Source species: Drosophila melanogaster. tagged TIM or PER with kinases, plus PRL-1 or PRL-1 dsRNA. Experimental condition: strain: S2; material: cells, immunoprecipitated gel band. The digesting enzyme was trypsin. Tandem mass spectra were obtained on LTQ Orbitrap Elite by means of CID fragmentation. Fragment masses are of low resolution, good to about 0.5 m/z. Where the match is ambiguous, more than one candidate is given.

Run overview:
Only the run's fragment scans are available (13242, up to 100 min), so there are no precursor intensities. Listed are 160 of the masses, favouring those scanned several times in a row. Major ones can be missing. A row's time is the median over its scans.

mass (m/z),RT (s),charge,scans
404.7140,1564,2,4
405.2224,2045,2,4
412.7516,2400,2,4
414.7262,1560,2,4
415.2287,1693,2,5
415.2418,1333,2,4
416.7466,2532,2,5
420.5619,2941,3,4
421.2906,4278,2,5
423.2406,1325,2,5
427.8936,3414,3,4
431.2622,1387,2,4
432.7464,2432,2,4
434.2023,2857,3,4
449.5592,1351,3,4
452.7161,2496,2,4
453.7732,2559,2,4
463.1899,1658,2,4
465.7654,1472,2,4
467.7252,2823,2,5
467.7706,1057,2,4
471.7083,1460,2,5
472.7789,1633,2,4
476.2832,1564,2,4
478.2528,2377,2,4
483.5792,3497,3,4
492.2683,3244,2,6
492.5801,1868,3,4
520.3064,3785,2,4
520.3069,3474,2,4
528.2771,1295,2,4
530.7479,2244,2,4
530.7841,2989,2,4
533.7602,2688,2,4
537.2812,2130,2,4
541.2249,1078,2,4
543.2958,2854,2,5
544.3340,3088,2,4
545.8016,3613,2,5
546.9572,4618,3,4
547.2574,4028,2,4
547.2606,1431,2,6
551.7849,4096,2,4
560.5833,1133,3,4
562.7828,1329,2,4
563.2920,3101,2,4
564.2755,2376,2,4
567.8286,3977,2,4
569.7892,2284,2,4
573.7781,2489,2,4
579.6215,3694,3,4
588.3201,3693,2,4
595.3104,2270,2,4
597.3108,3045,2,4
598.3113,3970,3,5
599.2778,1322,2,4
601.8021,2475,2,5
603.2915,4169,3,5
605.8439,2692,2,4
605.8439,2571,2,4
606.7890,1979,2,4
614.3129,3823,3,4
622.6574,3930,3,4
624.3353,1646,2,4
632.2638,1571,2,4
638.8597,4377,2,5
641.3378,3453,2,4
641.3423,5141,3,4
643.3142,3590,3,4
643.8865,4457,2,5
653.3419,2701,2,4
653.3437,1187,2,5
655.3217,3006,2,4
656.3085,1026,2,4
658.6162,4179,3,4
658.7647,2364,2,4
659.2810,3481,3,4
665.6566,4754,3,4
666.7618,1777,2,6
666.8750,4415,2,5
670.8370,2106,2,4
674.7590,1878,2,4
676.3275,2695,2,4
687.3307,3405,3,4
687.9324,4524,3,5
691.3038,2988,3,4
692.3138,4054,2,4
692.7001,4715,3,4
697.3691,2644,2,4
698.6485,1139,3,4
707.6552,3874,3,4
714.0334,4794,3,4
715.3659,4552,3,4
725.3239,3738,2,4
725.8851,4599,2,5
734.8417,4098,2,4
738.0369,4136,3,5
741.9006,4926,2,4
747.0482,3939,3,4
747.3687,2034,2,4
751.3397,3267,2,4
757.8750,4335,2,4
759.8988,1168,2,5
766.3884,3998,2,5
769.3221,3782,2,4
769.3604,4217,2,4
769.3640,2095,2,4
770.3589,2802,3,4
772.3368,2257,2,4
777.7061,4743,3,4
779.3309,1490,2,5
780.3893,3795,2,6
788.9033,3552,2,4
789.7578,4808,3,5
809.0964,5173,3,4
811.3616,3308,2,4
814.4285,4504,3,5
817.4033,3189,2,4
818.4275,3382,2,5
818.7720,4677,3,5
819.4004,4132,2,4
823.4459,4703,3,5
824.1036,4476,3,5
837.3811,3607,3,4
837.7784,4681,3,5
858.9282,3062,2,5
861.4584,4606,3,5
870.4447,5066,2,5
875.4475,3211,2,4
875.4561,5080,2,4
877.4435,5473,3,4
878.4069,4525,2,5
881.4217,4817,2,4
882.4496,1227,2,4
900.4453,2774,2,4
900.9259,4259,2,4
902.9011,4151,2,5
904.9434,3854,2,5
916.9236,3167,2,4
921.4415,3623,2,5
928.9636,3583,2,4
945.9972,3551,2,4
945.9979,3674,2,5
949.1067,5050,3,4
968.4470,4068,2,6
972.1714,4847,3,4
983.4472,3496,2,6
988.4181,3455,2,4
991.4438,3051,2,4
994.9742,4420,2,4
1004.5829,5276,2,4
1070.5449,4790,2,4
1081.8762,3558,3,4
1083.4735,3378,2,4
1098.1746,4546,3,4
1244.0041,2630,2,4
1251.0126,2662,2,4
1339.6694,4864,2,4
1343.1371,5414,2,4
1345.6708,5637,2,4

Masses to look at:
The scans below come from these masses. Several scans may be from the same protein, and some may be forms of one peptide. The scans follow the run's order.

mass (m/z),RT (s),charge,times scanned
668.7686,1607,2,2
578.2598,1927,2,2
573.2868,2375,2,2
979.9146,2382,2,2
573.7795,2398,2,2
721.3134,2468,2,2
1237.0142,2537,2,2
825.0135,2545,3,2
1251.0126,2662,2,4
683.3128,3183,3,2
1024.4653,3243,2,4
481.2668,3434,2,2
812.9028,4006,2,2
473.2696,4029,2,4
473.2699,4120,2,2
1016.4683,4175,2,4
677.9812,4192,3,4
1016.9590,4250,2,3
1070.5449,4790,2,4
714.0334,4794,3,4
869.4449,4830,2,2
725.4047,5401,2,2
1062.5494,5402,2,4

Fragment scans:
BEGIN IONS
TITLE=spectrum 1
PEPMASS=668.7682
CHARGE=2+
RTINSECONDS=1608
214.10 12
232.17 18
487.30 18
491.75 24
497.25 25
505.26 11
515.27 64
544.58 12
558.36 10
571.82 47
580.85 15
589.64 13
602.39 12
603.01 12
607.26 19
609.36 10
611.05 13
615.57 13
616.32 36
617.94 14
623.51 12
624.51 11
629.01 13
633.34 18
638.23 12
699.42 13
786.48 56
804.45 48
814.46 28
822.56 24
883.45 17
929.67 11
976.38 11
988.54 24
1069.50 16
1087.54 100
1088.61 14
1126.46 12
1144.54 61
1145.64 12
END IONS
Fragment annotation: 638.23: y6; 822.56: y8; 515.27: b6; 699.42: b8; 814.46: b9; 1087.54: b11; 1144.54: b12; 232.17: y3-H2O; 505.26: y5-H2O; 497.25: b6-H2O; 1069.50: b11-H2O; 1126.46: b12-H2O; 487.30: a6; 1088.61: b11 M+1; 1145.64: b12 M+1
Match: TGPSGDPSDC(+57.02)IGSS, 0.90
Source protein: Protein timeless (tim, P49021)

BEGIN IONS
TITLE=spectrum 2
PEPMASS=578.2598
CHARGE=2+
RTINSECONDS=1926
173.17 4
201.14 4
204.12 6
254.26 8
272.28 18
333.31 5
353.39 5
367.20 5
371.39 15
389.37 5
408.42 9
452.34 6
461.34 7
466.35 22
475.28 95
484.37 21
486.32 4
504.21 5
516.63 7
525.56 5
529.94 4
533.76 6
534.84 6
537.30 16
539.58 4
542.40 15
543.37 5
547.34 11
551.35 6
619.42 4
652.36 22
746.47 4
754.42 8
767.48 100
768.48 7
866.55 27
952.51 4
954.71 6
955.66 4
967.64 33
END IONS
Fragment annotation: 204.12: y2; 408.42: y4; 537.30: y5; 652.36: y6; 767.48: y7; 866.55: y8; 967.64: y9; 484.37: y9++; 534.84: y10++; 389.37: b4; 504.21: b5; 619.42: b6; 952.51: b9; 333.31: y3-H2O; 475.28: y9-H2O++; 272.28: b3-H2O; 371.39: b4-H2O; 486.32: b5-H2O; 768.48: y7 M+1
Match: STTVDDEGFGK, 0.99
Source protein: Protein timeless (tim, P49021)

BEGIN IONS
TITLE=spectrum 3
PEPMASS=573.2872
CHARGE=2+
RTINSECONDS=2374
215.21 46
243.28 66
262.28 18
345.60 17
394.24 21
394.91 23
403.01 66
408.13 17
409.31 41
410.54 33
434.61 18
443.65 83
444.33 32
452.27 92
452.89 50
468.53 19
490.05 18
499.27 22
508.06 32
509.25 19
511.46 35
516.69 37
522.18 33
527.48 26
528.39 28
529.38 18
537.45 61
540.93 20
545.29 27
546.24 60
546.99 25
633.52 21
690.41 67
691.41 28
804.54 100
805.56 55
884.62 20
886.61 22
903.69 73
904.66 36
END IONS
Fragment annotation: 262.28: y2; 409.31: y3; 546.24: y4; 633.52: y5; 690.41: y6; 804.54: y7; 403.01: y7++; 903.69: y8; 452.27: y8++; 516.69: y9++; 243.28: b2; 884.62: b8; 528.39: y4-H2O; 886.61: y8-NH3; 215.21: a2; 691.41: y6 M+1; 805.56: y7 M+1; 904.66: y8 M+1
Match: LEVNGSHFSR, 0.99
Source protein: Protein timeless (tim, P49021)

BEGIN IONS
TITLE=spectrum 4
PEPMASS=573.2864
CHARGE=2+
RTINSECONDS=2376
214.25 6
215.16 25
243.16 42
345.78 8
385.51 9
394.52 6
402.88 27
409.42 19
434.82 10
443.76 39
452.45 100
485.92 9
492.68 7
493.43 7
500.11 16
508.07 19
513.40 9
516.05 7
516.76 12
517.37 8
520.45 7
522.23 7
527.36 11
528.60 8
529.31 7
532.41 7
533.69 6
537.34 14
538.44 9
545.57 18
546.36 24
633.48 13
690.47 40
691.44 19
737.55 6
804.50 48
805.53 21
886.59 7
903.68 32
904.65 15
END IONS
Same precursor as scan 3 and at about the same time. Shared peaks include scan 3's y3, y4, y5, y6, y7, y7++, y8 and y8++.
Fragment annotation: 409.42: y3; 546.36: y4; 633.48: y5; 690.47: y6; 345.78: y6++; 804.50: y7; 402.88: y7++; 903.68: y8; 452.45: y8++; 243.16: b2; 513.40: b5; 737.55: b7; 529.31: y4-NH3; 886.59: y8-NH3; 508.07: y9-H2O++; 215.16: a2; 691.44: y6 M+1; 805.53: y7 M+1; 904.65: y8 M+1
Match: LEVNGSHFSR, 0.99
Source protein: Protein timeless (tim, P49021)

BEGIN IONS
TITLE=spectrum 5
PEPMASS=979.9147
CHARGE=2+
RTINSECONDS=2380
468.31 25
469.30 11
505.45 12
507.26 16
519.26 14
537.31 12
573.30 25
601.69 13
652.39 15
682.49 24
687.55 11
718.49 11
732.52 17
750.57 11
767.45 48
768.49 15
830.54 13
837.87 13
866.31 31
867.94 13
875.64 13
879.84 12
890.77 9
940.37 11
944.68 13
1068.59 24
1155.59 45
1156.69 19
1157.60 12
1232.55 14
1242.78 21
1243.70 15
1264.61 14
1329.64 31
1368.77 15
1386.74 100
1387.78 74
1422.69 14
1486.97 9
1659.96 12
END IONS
Compared with scan 2, the neutral mass is about 803.31 Da heavier. The peaks in common include scan 2's y5, y6, y7 and y8. Moved by the same mass: scan 2's b6 to 1422.69 (b14 here).
Fragment annotation: 537.31: y5; 652.39: y6; 767.45: y7; 866.31: y8; 1068.59: y10; 1155.59: y11; 1242.78: y12; 1329.64: y13; 1386.74: y14; 750.57: y15++; 1659.96: y16; 830.54: y16++; 573.30: b5; 1422.69: b14; 519.26: y5-H2O; 1368.77: y14-H2O; 768.49: y7 M+1; 1156.69: y11 M+1; 1243.70: y12 M+1; 1387.78: y14 M+1
Match: PSDC(+57.02)IGSSSTTVDDEGFGK, 0.99
Source protein: Protein timeless (tim, P49021)

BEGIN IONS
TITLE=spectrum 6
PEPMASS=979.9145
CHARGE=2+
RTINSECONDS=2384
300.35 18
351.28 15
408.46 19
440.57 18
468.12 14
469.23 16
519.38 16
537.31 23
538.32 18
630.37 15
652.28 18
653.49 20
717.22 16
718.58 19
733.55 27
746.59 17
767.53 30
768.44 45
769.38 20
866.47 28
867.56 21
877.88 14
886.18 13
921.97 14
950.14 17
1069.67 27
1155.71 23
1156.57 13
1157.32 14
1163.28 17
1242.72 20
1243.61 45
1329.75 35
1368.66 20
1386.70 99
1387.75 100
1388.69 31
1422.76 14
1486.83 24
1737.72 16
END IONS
The same precursor as scan 5 and at about the same time. Recurring here: that scan's y5, y6, y7, y8, y11, y12, y13 and y14.
Fragment annotation: 351.28: y3; 408.46: y4; 537.31: y5; 652.28: y6; 767.53: y7; 866.47: y8; 1155.71: y11; 1242.72: y12; 1329.75: y13; 1386.70: y14; 300.35: b3; 630.37: b6; 717.22: b7; 1422.76: b14; 519.38: y5-H2O; 1368.66: y14-H2O; 1737.72: b17-H2O; 1156.57: y11 M+1; 1387.75: y14 M+1
Match: PSDC(+57.02)IGSSSTTVDDEGFGK, 0.99
Source protein: Protein timeless (tim, P49021)

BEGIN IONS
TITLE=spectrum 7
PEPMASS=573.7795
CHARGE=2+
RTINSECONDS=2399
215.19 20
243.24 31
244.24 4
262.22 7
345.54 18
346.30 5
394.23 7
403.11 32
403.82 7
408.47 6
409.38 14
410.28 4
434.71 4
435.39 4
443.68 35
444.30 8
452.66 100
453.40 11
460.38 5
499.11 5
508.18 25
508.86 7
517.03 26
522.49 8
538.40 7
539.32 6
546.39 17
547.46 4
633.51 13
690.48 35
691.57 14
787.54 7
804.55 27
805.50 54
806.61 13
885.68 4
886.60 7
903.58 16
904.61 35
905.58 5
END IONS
Compared with scan 3, this peptide measures about 0.98 Da heavier. The peaks in common include that scan's b2, y2, y3, y4, y5, y6, y7++ and y8++.
Fragment annotation: 262.22: y2; 409.38: y3; 546.39: y4; 633.51: y5; 690.48: y6; 805.50: y7; 403.11: y7++; 904.61: y8; 452.66: y8++; 243.24: b2; 885.68: b8; 787.54: y7-H2O; 886.60: y8-H2O; 215.19: a2; 410.28: y3 M+1; 547.46: y4 M+1; 691.57: y6 M+1; 806.61: y7 M+1; 905.58: y8 M+1
Match: LEVN(+0.98)GSHFSR, 0.95
Source protein: Protein timeless (tim, P49021)

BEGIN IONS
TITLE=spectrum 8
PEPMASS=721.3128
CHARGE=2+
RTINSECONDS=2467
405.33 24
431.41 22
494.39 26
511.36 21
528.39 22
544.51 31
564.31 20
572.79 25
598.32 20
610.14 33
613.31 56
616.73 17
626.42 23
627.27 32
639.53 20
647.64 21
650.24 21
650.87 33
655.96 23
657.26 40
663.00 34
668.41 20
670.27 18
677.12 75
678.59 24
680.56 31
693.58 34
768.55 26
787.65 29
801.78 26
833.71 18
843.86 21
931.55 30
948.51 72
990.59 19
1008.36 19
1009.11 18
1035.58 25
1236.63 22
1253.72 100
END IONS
Fragment annotation: 494.39: y5; 657.26: y6; 528.39: b5; 948.51: b8; 1035.58: b9; 1253.72: b11; 511.36: b5-NH3; 931.55: b8-NH3; 1236.63: b11-NH3
Match: ANNLDQEYSAM(+15.99)VA, 0.99
Source protein: Protein timeless (tim, P49021)

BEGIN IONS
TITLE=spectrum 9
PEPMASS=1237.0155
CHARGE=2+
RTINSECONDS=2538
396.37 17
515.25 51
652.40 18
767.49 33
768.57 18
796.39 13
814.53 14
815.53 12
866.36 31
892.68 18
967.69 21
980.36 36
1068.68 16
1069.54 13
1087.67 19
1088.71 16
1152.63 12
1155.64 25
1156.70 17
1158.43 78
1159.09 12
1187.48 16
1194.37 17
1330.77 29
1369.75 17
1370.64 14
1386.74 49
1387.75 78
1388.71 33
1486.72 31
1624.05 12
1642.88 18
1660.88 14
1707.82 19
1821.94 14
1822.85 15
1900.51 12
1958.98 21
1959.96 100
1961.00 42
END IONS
Compared with scan 5, this peptide measures about 514.20 Da heavier. Shared peaks include scan 5's y6, y7, y8, y10, y11 and y14. Moved by the same mass: that scan's b5 to 1087.67 (b11 here).
Fragment annotation: 652.40: y6; 767.49: y7; 866.36: y8; 967.69: y9; 1068.68: y10; 1155.64: y11; 1386.74: y14; 1958.98: y19; 980.36: y19++; 1158.43: y23++; 515.25: b6; 814.53: b9; 1087.67: b11; 1821.94: b19; 1369.75: y14-NH3; 1642.88: y16-NH3; 796.39: b9-H2O; 1387.75: b15-H2O; 768.57: y7 M+1; 1088.71: b11 M+1; 1156.70: y11 M+1; 1370.64: y14-NH3 M+1; 1388.71: b15-H2O M+1; 1822.85: b19 M+1
Match: TGPSGDPSDC(+57.02)IGSSSTTVDDEGFGK, 0.90
Source protein: Protein timeless (tim, P49021)

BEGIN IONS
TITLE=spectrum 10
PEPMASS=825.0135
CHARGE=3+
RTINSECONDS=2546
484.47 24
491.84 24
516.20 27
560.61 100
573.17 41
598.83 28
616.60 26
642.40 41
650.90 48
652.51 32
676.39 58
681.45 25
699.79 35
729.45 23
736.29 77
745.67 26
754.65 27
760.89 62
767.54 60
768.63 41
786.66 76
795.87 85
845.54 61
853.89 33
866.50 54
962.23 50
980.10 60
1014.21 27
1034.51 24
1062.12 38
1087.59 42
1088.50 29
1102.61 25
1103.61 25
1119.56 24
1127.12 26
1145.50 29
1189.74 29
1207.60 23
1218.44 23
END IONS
The same neutral mass as scan 9, in a different charge state and at about the same time. Shared peaks include scan 9's b11, y6, y7, y8 and y19++.
Fragment annotation: 652.51: y6; 767.54: y7; 866.50: y8; 484.47: y9++; 980.10: y19++; 1087.59: b11; 573.17: b12++; 616.60: b13++; 853.89: b18++; 1062.12: b22++; 681.45: b8-H2O; 650.90: b14-H2O++; 1088.50: b11 M+1
Match: TGPSGDPSDC(+57.02)IGSSSTTVDDEGFGK, 0.90
Source protein: Protein timeless (tim, P49021)

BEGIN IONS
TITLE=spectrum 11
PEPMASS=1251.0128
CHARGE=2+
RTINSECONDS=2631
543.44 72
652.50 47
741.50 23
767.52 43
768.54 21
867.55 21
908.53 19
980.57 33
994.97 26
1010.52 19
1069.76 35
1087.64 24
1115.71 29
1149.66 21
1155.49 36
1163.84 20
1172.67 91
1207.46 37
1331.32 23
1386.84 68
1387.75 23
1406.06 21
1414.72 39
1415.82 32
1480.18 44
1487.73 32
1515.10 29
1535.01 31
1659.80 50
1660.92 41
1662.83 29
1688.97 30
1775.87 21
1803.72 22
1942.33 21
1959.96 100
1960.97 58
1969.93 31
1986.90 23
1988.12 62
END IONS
Fragment annotation: no assignments
Match: not identified

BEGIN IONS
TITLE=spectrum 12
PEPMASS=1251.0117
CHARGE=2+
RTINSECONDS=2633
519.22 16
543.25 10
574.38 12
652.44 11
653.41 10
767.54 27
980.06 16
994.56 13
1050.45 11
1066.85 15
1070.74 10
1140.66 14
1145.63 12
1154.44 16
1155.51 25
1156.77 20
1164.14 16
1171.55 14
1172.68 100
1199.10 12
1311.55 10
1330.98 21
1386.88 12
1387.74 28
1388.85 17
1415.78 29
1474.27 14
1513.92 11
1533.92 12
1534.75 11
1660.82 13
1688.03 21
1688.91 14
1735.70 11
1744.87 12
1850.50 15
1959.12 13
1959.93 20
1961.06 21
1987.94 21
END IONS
Fragment annotation: 652.44: y6; 767.54: y7; 1155.51: y11; 1386.88: y14; 1959.12: y19; 980.06: y19++; 543.25: b6; 1172.68: b12; 1415.78: b15-H2O
Match: TGPS(+27.99)GDPSDC(+57.02)IGSSSTTVDDEGFGK, 0.15 / (+27.99)-TGPSGDPSDC(+57.02)IGSSSTTVDDEGFGK, 0.15 / T(+27.99)GPSGDPSDC(+57.02)IGSSSTTVDDEGFGK, 0.05
The fragments leave the site open.
Source protein: Protein timeless (tim, P49021), if the peptide is right

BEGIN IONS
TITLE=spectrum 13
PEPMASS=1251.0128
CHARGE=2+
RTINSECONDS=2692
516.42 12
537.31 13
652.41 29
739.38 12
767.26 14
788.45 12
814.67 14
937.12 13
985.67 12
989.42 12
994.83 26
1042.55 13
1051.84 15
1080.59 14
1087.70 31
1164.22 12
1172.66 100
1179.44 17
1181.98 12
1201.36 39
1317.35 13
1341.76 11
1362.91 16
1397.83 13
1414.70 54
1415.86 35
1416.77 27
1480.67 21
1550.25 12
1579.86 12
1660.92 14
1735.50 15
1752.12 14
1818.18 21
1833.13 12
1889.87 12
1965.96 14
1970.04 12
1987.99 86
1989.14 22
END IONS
Fragment annotation: 537.31: y5; 652.41: y6; 767.26: y7; 1414.70: y14; 1889.87: y18; 1051.84: y20++; 814.67: b9; 1087.70: b11; 1970.04: y19-NH3; 1042.55: y20-H2O++; 1415.86: y14 M+1
Match: TGPSGDPSDC(+57.02)IGSS(+27.99)STTVDDEGFGK, 0.10 / TGPSGDPSDC(+57.02)IGS(+27.99)SSTTVDDEGFGK, 0.10 / TGPSGDPSDC(+57.02)IGSSS(+27.99)TTVDDEGFGK, 0.10
The fragments leave the site open.
Source protein: Protein timeless (tim, P49021), if the peptide is right

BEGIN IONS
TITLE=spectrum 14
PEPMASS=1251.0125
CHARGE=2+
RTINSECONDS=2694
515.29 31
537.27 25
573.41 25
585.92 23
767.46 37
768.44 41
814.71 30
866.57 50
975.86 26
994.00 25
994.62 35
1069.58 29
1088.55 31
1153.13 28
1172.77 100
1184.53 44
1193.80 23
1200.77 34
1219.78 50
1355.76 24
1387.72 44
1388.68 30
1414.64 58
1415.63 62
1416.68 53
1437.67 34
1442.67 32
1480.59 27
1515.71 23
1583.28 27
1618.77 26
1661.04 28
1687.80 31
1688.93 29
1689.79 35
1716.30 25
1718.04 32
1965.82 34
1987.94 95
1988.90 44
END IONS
Fragment annotation: 537.27: y5; 767.46: y7; 866.57: y8; 1414.64: y14; 1687.80: y16; 994.00: y19++; 1200.77: y24++; 515.29: b6; 814.71: b9; 1069.58: b11-H2O; 1415.63: b15-H2O; 1416.68: b15-H2O M+1; 1688.93: y16 M+1
Match: TGPSGDPSDC(+57.02)IGSSS(+27.99)TTVDDEGFGK, 0.10 / TGPSGDPSDC(+57.02)IGS(+27.99)SSTTVDDEGFGK, 0.10 / TGPSGDPSDC(+57.02)IGSS(+27.99)STTVDDEGFGK, 0.10 / TGPSGDPSDC(+57.02)IGSSST(+27.99)TVDDEGFGK, 0.05
The fragments leave the site open.
Source protein: Protein timeless (tim, P49021), if the peptide is right

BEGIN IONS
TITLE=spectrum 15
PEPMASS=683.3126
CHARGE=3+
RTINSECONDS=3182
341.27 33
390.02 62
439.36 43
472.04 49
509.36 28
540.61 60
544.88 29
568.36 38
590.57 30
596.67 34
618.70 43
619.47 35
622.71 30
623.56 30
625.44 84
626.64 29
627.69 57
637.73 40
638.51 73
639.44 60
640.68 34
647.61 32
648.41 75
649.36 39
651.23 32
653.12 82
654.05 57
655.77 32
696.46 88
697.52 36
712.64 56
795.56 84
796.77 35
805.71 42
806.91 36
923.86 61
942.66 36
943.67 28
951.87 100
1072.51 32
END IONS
Fragment annotation: 439.36: y3; 625.44: y5; 696.46: y6; 795.56: y7; 942.66: y8; 627.69: b11++; 712.64: b13++; 805.71: b15++; 951.87: b17++; 509.36: b9-H2O++; 544.88: b10-H2O++; 697.52: y6 M+1
Match: ANNLDQEYSAM(+15.99)VASVYEK, 0.90
Source protein: Protein timeless (tim, P49021)

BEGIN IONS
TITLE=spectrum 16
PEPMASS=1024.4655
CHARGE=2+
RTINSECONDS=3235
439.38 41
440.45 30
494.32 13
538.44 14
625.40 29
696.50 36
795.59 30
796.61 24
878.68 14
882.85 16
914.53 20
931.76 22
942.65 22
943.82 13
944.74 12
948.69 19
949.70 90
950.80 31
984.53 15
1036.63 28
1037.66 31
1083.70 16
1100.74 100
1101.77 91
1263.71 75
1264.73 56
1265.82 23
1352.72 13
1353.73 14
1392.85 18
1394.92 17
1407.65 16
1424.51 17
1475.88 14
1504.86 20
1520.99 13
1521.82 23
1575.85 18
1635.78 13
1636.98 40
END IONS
Same neutral mass as scan 15, in a different charge state. Shared peaks include scan 15's y3, y5, y6, y7 and y8.
Fragment annotation: 439.38: y3; 538.44: y4; 625.40: y5; 696.50: y6; 795.59: y7; 942.65: y8; 1100.74: y10; 1263.71: y11; 1392.85: y12; 1520.99: y13; 1635.78: y14; 948.69: b8; 1352.72: b12; 1083.70: y10-NH3; 943.82: y8 M+1; 1264.73: y11 M+1; 1353.73: b12 M+1
Match: ANNLDQEYSAM(+15.99)VASVYEK, 0.99
Source protein: Protein timeless (tim, P49021)

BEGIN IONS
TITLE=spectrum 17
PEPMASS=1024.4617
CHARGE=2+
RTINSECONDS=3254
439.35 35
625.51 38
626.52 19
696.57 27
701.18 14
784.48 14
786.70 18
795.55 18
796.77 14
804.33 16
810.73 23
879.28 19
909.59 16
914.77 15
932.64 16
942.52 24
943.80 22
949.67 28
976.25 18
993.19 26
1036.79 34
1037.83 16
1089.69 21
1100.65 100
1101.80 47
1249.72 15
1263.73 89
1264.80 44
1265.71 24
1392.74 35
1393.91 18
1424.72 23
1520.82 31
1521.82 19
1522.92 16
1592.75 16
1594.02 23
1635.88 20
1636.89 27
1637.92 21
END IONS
Same neutral mass as scan 15, in a different charge state. Recurring here: that scan's y3, y5, y6, y7 and y8.
Fragment annotation: 439.35: y3; 625.51: y5; 696.57: y6; 795.55: y7; 942.52: y8; 1100.65: y10; 1263.73: y11; 1392.74: y12; 1520.82: y13; 1635.88: y14; 1592.75: b15-NH3; 626.52: y5 M+1; 1101.80: y10 M+1; 1264.80: y11 M+1; 1393.91: y12 M+1; 1521.82: y13 M+1
Match: ANNLDQEYSAM(+15.99)VASVYEK, 0.99
Source protein: Protein timeless (tim, P49021)

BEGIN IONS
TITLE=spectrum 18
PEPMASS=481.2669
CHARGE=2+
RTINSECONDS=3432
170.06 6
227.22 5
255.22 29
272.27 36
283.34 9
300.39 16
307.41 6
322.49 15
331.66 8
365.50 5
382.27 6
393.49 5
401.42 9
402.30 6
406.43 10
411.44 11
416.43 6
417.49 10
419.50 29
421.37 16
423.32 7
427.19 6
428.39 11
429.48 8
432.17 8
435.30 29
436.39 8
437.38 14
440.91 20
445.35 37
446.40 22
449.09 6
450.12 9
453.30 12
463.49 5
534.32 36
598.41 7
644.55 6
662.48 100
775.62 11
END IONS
Fragment annotation: 421.37: y3; 534.32: y4; 662.48: y5; 775.62: y6; 300.39: b2; 428.39: b3; 644.55: y5-H2O; 411.44: b3-NH3; 272.27: a2
Match: WLQLVM(+15.99)R, 0.99
Source protein: Protein timeless (tim, P49021)

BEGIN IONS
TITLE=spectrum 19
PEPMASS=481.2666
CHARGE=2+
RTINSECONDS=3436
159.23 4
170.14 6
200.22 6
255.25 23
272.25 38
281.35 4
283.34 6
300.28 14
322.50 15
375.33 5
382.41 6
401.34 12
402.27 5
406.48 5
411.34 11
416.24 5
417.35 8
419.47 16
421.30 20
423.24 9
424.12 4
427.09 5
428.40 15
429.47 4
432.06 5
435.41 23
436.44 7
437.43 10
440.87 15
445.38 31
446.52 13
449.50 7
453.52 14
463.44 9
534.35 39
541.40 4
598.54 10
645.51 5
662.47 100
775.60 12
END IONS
Same precursor as scan 18 and at about the same time. The peaks in common include scan 18's b2, b3, y3, y4, y5 and y6.
Fragment annotation: 421.30: y3; 534.35: y4; 662.47: y5; 775.60: y6; 300.28: b2; 428.40: b3; 541.40: b4; 645.51: y5-NH3; 411.34: b3-NH3; 272.25: a2; 429.47: b3 M+1
Match: WLQLVM(+15.99)R, 0.99
Source protein: Protein timeless (tim, P49021)

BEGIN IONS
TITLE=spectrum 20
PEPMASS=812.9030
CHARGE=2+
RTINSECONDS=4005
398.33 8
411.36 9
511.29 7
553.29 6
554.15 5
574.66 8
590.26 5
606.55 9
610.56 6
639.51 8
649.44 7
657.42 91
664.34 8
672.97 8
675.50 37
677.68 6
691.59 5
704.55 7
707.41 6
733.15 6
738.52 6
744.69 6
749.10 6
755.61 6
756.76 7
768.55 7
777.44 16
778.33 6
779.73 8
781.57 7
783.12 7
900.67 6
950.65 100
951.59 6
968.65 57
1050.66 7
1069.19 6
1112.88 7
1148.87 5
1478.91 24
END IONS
Fragment annotation: 657.42: y5; 756.76: y6; 950.65: y8; 1148.87: y10; 675.50: b6; 968.65: b9; 1478.91: b13; 639.51: y5-H2O; 738.52: y6-H2O; 951.59: y8 M+1
Match: YTPDPTPPVPNWLQ, 0.90
Source protein: Protein timeless (tim, P49021)

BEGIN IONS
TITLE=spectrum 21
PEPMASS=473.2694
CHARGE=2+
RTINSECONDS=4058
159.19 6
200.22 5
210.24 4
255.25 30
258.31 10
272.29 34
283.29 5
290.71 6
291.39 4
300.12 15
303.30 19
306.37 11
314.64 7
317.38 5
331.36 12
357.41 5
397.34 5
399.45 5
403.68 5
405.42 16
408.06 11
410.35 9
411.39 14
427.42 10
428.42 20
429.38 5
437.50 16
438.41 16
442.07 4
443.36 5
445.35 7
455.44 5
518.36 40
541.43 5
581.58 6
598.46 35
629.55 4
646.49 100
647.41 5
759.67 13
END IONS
Relative to scan 19, the neutral mass is about 15.99 Da lighter. Shared peaks include that scan's b3 and b4. Moved by the same mass: scan 19's y3 to 405.42, y4 to 518.36, y5 to 646.49, y6 to 759.67.
Fragment annotation: 306.37: y2; 405.42: y3; 518.36: y4; 646.49: y5; 759.67: y6; 428.42: b3; 541.43: b4; 629.55: y5-NH3; 283.29: b2-NH3; 410.35: b3-H2O; 411.39: b3-NH3; 272.29: a2; 429.38: b3 M+1; 647.41: y5 M+1
Match: WLQLVMR, 0.99
Source protein: Protein timeless (tim, P49021)

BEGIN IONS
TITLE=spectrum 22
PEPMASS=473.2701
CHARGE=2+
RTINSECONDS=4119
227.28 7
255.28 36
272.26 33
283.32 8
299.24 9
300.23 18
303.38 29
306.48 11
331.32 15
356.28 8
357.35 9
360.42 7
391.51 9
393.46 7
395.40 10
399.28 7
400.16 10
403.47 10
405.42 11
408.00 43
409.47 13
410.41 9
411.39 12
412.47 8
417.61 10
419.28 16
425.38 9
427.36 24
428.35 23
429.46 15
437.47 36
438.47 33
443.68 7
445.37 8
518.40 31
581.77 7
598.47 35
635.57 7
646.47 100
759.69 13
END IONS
The same precursor as scan 21. The peaks in common include that scan's b3, y3, y4, y5 and y6.
Fragment annotation: 405.42: y3; 518.40: y4; 646.47: y5; 759.69: y6; 300.23: b2; 428.35: b3; 411.39: b3-NH3; 272.26: a2
Match: WLQLVMR, 0.98
Source protein: Protein timeless (tim, P49021)

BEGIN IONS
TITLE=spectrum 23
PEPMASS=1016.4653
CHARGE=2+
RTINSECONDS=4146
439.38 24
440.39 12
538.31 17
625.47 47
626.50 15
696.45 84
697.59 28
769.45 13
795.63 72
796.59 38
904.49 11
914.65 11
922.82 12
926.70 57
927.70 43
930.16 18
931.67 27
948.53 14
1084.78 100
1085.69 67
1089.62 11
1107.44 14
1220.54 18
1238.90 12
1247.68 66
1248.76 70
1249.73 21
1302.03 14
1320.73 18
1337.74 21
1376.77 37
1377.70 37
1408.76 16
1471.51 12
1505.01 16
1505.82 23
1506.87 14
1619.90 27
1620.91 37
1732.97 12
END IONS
Relative to scan 17, the neutral mass is about 15.99 Da lighter. Shared peaks include that scan's y3, y5, y6 and y7. Shifted by that mass: that scan's y8 to 926.70, y10 to 1084.78, y11 to 1247.68, y12 to 1376.77, y13 to 1505.01.
Fragment annotation: 439.38: y3; 538.31: y4; 625.47: y5; 696.45: y6; 795.63: y7; 926.70: y8; 1084.78: y10; 1247.68: y11; 1376.77: y12; 1505.01: y13; 1619.90: y14; 1732.97: y15; 948.53: b8; 931.67: b8-NH3; 1089.62: b10-NH3; 1220.54: b11-NH3; 626.50: y5 M+1; 697.59: y6 M+1; 796.59: y7 M+1; 927.70: y8 M+1; 1085.69: y10 M+1; 1377.70: y12 M+1
Match: ANNLDQEYSAMVASVYEK, 0.99
Source protein: Protein timeless (tim, P49021)

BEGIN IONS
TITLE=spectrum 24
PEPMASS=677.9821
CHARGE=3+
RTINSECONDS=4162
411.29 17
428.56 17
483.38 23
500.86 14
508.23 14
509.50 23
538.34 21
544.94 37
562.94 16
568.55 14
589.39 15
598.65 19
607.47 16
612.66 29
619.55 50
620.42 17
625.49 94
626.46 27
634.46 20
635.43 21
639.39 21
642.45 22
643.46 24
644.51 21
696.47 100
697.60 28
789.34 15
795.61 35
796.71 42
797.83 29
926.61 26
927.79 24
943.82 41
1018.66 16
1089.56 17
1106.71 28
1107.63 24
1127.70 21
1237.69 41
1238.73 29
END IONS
The same neutral mass as scan 23, at another charge and at about the same time. The peaks in common include that scan's y4, y5, y6, y7 and y8.
Fragment annotation: 538.34: y4; 625.49: y5; 696.47: y6; 795.61: y7; 926.61: y8; 1106.71: b10; 1237.69: b11; 619.55: b11++; 943.82: b17++; 607.47: y5-H2O; 639.39: b6-NH3; 509.50: b9-H2O++; 1089.56: b10-NH3; 544.94: b10-H2O++; 626.46: y5 M+1; 697.60: y6 M+1; 1107.63: b10 M+1; 1238.73: b11 M+1
Match: ANNLDQEYSAMVASVYEK, 0.90
Source protein: Protein timeless (tim, P49021)

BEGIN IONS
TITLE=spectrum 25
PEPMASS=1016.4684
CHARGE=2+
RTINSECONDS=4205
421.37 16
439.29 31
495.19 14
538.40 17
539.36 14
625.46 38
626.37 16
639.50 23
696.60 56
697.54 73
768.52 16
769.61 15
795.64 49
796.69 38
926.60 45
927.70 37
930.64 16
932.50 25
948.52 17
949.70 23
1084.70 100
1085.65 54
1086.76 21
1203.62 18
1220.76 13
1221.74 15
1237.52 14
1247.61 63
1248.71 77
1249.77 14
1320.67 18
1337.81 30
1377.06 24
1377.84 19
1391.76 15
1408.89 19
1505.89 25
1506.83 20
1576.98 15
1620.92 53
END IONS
The same neutral mass as scan 24, in a different charge state. The peaks in common include scan 24's b11, y4, y5, y6, y7 and y8.
Fragment annotation: 439.29: y3; 538.40: y4; 625.46: y5; 696.60: y6; 795.64: y7; 926.60: y8; 1084.70: y10; 1247.61: y11; 1377.06: y12; 948.52: b8; 1237.52: b11; 421.37: y3-H2O; 639.50: b6-NH3; 768.52: b7-NH3; 930.64: b8-H2O; 1220.76: b11-NH3; 626.37: y5 M+1; 1085.65: y10 M+1
Match: ANNLDQEYSAMVASVYEK, 0.99
Source protein: Protein timeless (tim, P49021)

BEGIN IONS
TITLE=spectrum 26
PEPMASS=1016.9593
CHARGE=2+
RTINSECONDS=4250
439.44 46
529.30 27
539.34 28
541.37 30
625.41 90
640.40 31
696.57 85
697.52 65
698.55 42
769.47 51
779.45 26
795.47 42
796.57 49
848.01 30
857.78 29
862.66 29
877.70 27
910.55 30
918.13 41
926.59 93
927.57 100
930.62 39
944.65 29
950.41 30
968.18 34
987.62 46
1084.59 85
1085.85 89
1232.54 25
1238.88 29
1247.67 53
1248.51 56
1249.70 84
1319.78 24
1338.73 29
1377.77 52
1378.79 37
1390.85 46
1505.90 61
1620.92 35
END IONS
Fragment annotation: 439.44: y3; 625.41: y5; 696.57: y6; 795.47: y7; 926.59: y8; 1084.59: y10; 1247.67: y11; 1505.90: y13; 1620.92: y14; 1238.88: b11; 640.40: b6-NH3; 769.47: b7-NH3; 1319.78: b12-H2O
Match: ANNLDQ(+0.98)EYSAMVASVYEK, 0.25 / ANN(+0.98)LDQEYSAMVASVYEK, 0.25 / AN(+0.98)NLDQEYSAMVASVYEK, 0.25
The fragments leave the site open.
Source protein: Protein timeless (tim, P49021), if the peptide is right

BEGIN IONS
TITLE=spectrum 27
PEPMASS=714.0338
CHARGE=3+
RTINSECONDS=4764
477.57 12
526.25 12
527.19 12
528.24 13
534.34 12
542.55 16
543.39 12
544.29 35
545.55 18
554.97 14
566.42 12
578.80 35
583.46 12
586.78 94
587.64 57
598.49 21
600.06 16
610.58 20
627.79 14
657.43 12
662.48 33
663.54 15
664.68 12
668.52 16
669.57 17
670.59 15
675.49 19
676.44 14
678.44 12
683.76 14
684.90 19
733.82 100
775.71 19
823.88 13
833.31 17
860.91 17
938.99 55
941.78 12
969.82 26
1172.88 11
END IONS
Compared with scan 18, this peptide measures about 1178.56 Da heavier. Shared peaks include scan 18's y4, y5 and y6.
Fragment annotation: 534.34: y4; 662.48: y5; 775.71: y6; 1172.88: y9; 586.78: y9++; 684.90: y11++; 733.82: y12++; 938.99: y16++; 675.49: b6; 683.76: b12++; 860.91: b15++; 657.43: b6-H2O; 663.54: y5 M+1
Match: YTPDPTPPVPNWLQLVM(+15.99)R, 0.90
Source protein: Protein timeless (tim, P49021)

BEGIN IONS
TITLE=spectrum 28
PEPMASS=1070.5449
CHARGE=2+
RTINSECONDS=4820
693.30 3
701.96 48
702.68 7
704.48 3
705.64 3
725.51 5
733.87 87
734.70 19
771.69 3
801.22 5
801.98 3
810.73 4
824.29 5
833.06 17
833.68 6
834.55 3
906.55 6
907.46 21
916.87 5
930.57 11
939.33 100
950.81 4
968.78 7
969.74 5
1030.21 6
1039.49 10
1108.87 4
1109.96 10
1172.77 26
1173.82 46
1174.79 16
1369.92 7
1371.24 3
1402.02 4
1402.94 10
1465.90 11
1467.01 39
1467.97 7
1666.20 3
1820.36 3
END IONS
Compared with scan 20, the neutral mass is about 515.28 Da heavier. Recurring here: scan 20's b9. Shifted by that mass: that scan's y5 to 1172.77 (y9 here), y8 to 1465.90 (y12 here).
Fragment annotation: 1172.77: y9; 1465.90: y12; 733.87: y12++; 968.78: b9; 969.74: b9 M+1
Match: YTPDPTPPVPNWLQLVM(+15.99)R, 0.60
Source protein: Protein timeless (tim, P49021), if the peptide is right

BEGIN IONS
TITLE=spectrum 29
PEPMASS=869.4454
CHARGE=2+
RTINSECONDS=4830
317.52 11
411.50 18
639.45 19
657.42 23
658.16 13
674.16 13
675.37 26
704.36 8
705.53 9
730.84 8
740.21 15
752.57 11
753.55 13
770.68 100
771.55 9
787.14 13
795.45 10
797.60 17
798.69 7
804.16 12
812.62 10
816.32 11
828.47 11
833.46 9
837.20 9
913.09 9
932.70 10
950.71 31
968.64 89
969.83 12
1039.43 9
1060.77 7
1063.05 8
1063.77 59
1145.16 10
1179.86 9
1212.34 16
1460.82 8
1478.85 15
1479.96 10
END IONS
Against scan 20, this peptide measures about 113.08 Da heavier. Shared peaks include scan 20's b6, b9 and b13. Moved by the same mass: scan 20's y5 to 770.68 (y6 here), y8 to 1063.77 (y9 here).
Fragment annotation: 770.68: y6; 1063.77: y9; 675.37: b6; 968.64: b9; 1478.85: b13; 752.57: y6-H2O; 753.55: y6-NH3; 657.42: b6-H2O; 950.71: b9-H2O; 1460.82: b13-H2O; 771.55: y6 M+1; 969.83: b9 M+1; 1479.96: b13 M+1
Match: YTPDPTPPVPNWLQL, 0.90
Source protein: Protein timeless (tim, P49021)

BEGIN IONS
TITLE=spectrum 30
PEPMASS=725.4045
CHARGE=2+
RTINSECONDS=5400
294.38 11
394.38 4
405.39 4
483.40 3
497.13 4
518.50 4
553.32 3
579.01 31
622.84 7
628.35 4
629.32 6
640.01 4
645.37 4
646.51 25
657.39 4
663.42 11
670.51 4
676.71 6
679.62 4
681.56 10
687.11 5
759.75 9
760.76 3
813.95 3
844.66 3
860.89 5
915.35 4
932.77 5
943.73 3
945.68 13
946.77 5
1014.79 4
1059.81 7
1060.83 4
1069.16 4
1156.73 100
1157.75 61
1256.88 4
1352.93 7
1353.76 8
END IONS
Compared with scan 22, the neutral mass is about 504.27 Da heavier. Shared peaks include that scan's y3, y4, y5 and y6. Shifted by that mass: that scan's b3 to 932.77 (b8 here).
Fragment annotation: 405.39: y3; 518.50: y4; 646.51: y5; 759.75: y6; 945.68: y7; 1059.81: y8; 1156.73: y9; 579.01: y9++; 1352.93: y11; 294.38: b3; 932.77: b8; 760.76: y6 M+1; 946.77: y7 M+1; 1060.83: y8 M+1; 1157.75: y9 M+1
Match: PPVPNWLQLVMR, 0.99
Source protein: Protein timeless (tim, P49021)

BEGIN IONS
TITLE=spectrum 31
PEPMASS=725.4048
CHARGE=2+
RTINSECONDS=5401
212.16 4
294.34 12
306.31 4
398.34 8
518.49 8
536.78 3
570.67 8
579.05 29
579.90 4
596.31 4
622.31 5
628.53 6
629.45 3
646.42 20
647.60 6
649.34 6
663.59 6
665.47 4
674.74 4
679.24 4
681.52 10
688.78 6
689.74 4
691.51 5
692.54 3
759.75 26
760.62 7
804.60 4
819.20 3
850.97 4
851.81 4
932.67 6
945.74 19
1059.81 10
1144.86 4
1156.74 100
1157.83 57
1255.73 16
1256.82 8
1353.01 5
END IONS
Same precursor as scan 30 and at about the same time. Shared peaks include that scan's y4, y5, y6, y7, y8, y9, y9++ and y11.
Fragment annotation: 306.31: y2; 518.49: y4; 646.42: y5; 759.75: y6; 945.74: y7; 1059.81: y8; 1156.74: y9; 579.05: y9++; 1255.73: y10; 1353.01: y11; 294.34: b3; 691.51: b6; 804.60: b7; 932.67: b8; 1144.86: b10; 663.59: a6; 647.60: y5 M+1; 760.62: y6 M+1; 1157.83: y9 M+1; 1256.82: y10 M+1
Match: PPVPNWLQLVMR, 0.99
Source protein: Protein timeless (tim, P49021)

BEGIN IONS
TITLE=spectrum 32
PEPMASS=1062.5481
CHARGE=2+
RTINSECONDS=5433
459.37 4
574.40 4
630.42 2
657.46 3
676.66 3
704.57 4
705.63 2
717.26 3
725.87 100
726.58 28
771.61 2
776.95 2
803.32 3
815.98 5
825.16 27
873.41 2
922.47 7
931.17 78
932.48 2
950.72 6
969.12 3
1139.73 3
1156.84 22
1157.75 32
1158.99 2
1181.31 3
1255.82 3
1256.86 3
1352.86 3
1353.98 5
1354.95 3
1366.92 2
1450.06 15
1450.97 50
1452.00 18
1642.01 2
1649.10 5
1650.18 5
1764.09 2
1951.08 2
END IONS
Compared with scan 20, the neutral mass is about 499.29 Da heavier. Shifted by that mass: scan 20's y5 to 1156.84 (y9 here), y6 to 1255.82 (y10 here), y8 to 1450.06 (y12 here).
Fragment annotation: 1156.84: y9; 1255.82: y10; 1352.86: y11; 1450.06: y12; 725.87: y12++; 574.40: b5; 1139.73: y9-NH3; 459.37: b4-H2O; 657.46: b6-H2O; 950.72: b9-H2O; 1450.97: a13; 1256.86: y10 M+1
Match: YTPDPTPPVPNWLQLVMR, 0.90
Source protein: Protein timeless (tim, P49021)

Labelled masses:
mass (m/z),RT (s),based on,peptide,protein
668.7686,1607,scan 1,TGPSGDPSDC(+57.02)IGSS,tim
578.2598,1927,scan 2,STTVDDEGFGK,tim
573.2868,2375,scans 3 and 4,LEVNGSHFSR,tim
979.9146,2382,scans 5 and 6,PSDC(+57.02)IGSSSTTVDDEGFGK,tim
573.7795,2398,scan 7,LEVN(+0.98)GSHFSR,tim
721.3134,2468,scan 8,ANNLDQEYSAM(+15.99)VA,tim
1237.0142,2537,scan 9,TGPSGDPSDC(+57.02)IGSSSTTVDDEGFGK,tim
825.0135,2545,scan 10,TGPSGDPSDC(+57.02)IGSSSTTVDDEGFGK,tim
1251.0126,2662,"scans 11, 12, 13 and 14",TGPS(+27.99)GDPSDC(+57.02)IGSSSTTVDDEGFGK (only a guess),"tim, if the peptide is right"
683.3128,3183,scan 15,ANNLDQEYSAM(+15.99)VASVYEK,tim
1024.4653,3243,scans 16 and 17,ANNLDQEYSAM(+15.99)VASVYEK,tim
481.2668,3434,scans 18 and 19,WLQLVM(+15.99)R,tim
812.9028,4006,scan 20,YTPDPTPPVPNWLQ,tim
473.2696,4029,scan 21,WLQLVMR,tim
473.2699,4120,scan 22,WLQLVMR,tim
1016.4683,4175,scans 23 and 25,ANNLDQEYSAMVASVYEK,tim
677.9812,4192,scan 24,ANNLDQEYSAMVASVYEK,tim
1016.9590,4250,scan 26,ANNLDQ(+0.98)EYSAMVASVYEK (only a guess),"tim, if the peptide is right"
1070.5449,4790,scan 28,YTPDPTPPVPNWLQLVM(+15.99)R (uncertain),"tim, if the peptide is right"
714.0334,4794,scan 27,YTPDPTPPVPNWLQLVM(+15.99)R,tim
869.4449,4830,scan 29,YTPDPTPPVPNWLQL,tim
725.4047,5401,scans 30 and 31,PPVPNWLQLVMR,tim
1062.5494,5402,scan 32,YTPDPTPPVPNWLQLVMR,tim

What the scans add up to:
- Scans 1, 2, 3, 4, 5, 6, 7, 8, 9, 10, 15, 16, 17, 18, 19, 20, 21, 22, 23, 24, 25, 27, 29, 30, 31 and 32: 12 peptides of Protein timeless (tim, P49021). These scans cover residues 1199-1216, 1223-1247 and 1333-1360 of its 1398 residues. Scans 12, 13, 14, 26 and 28 may belong here too.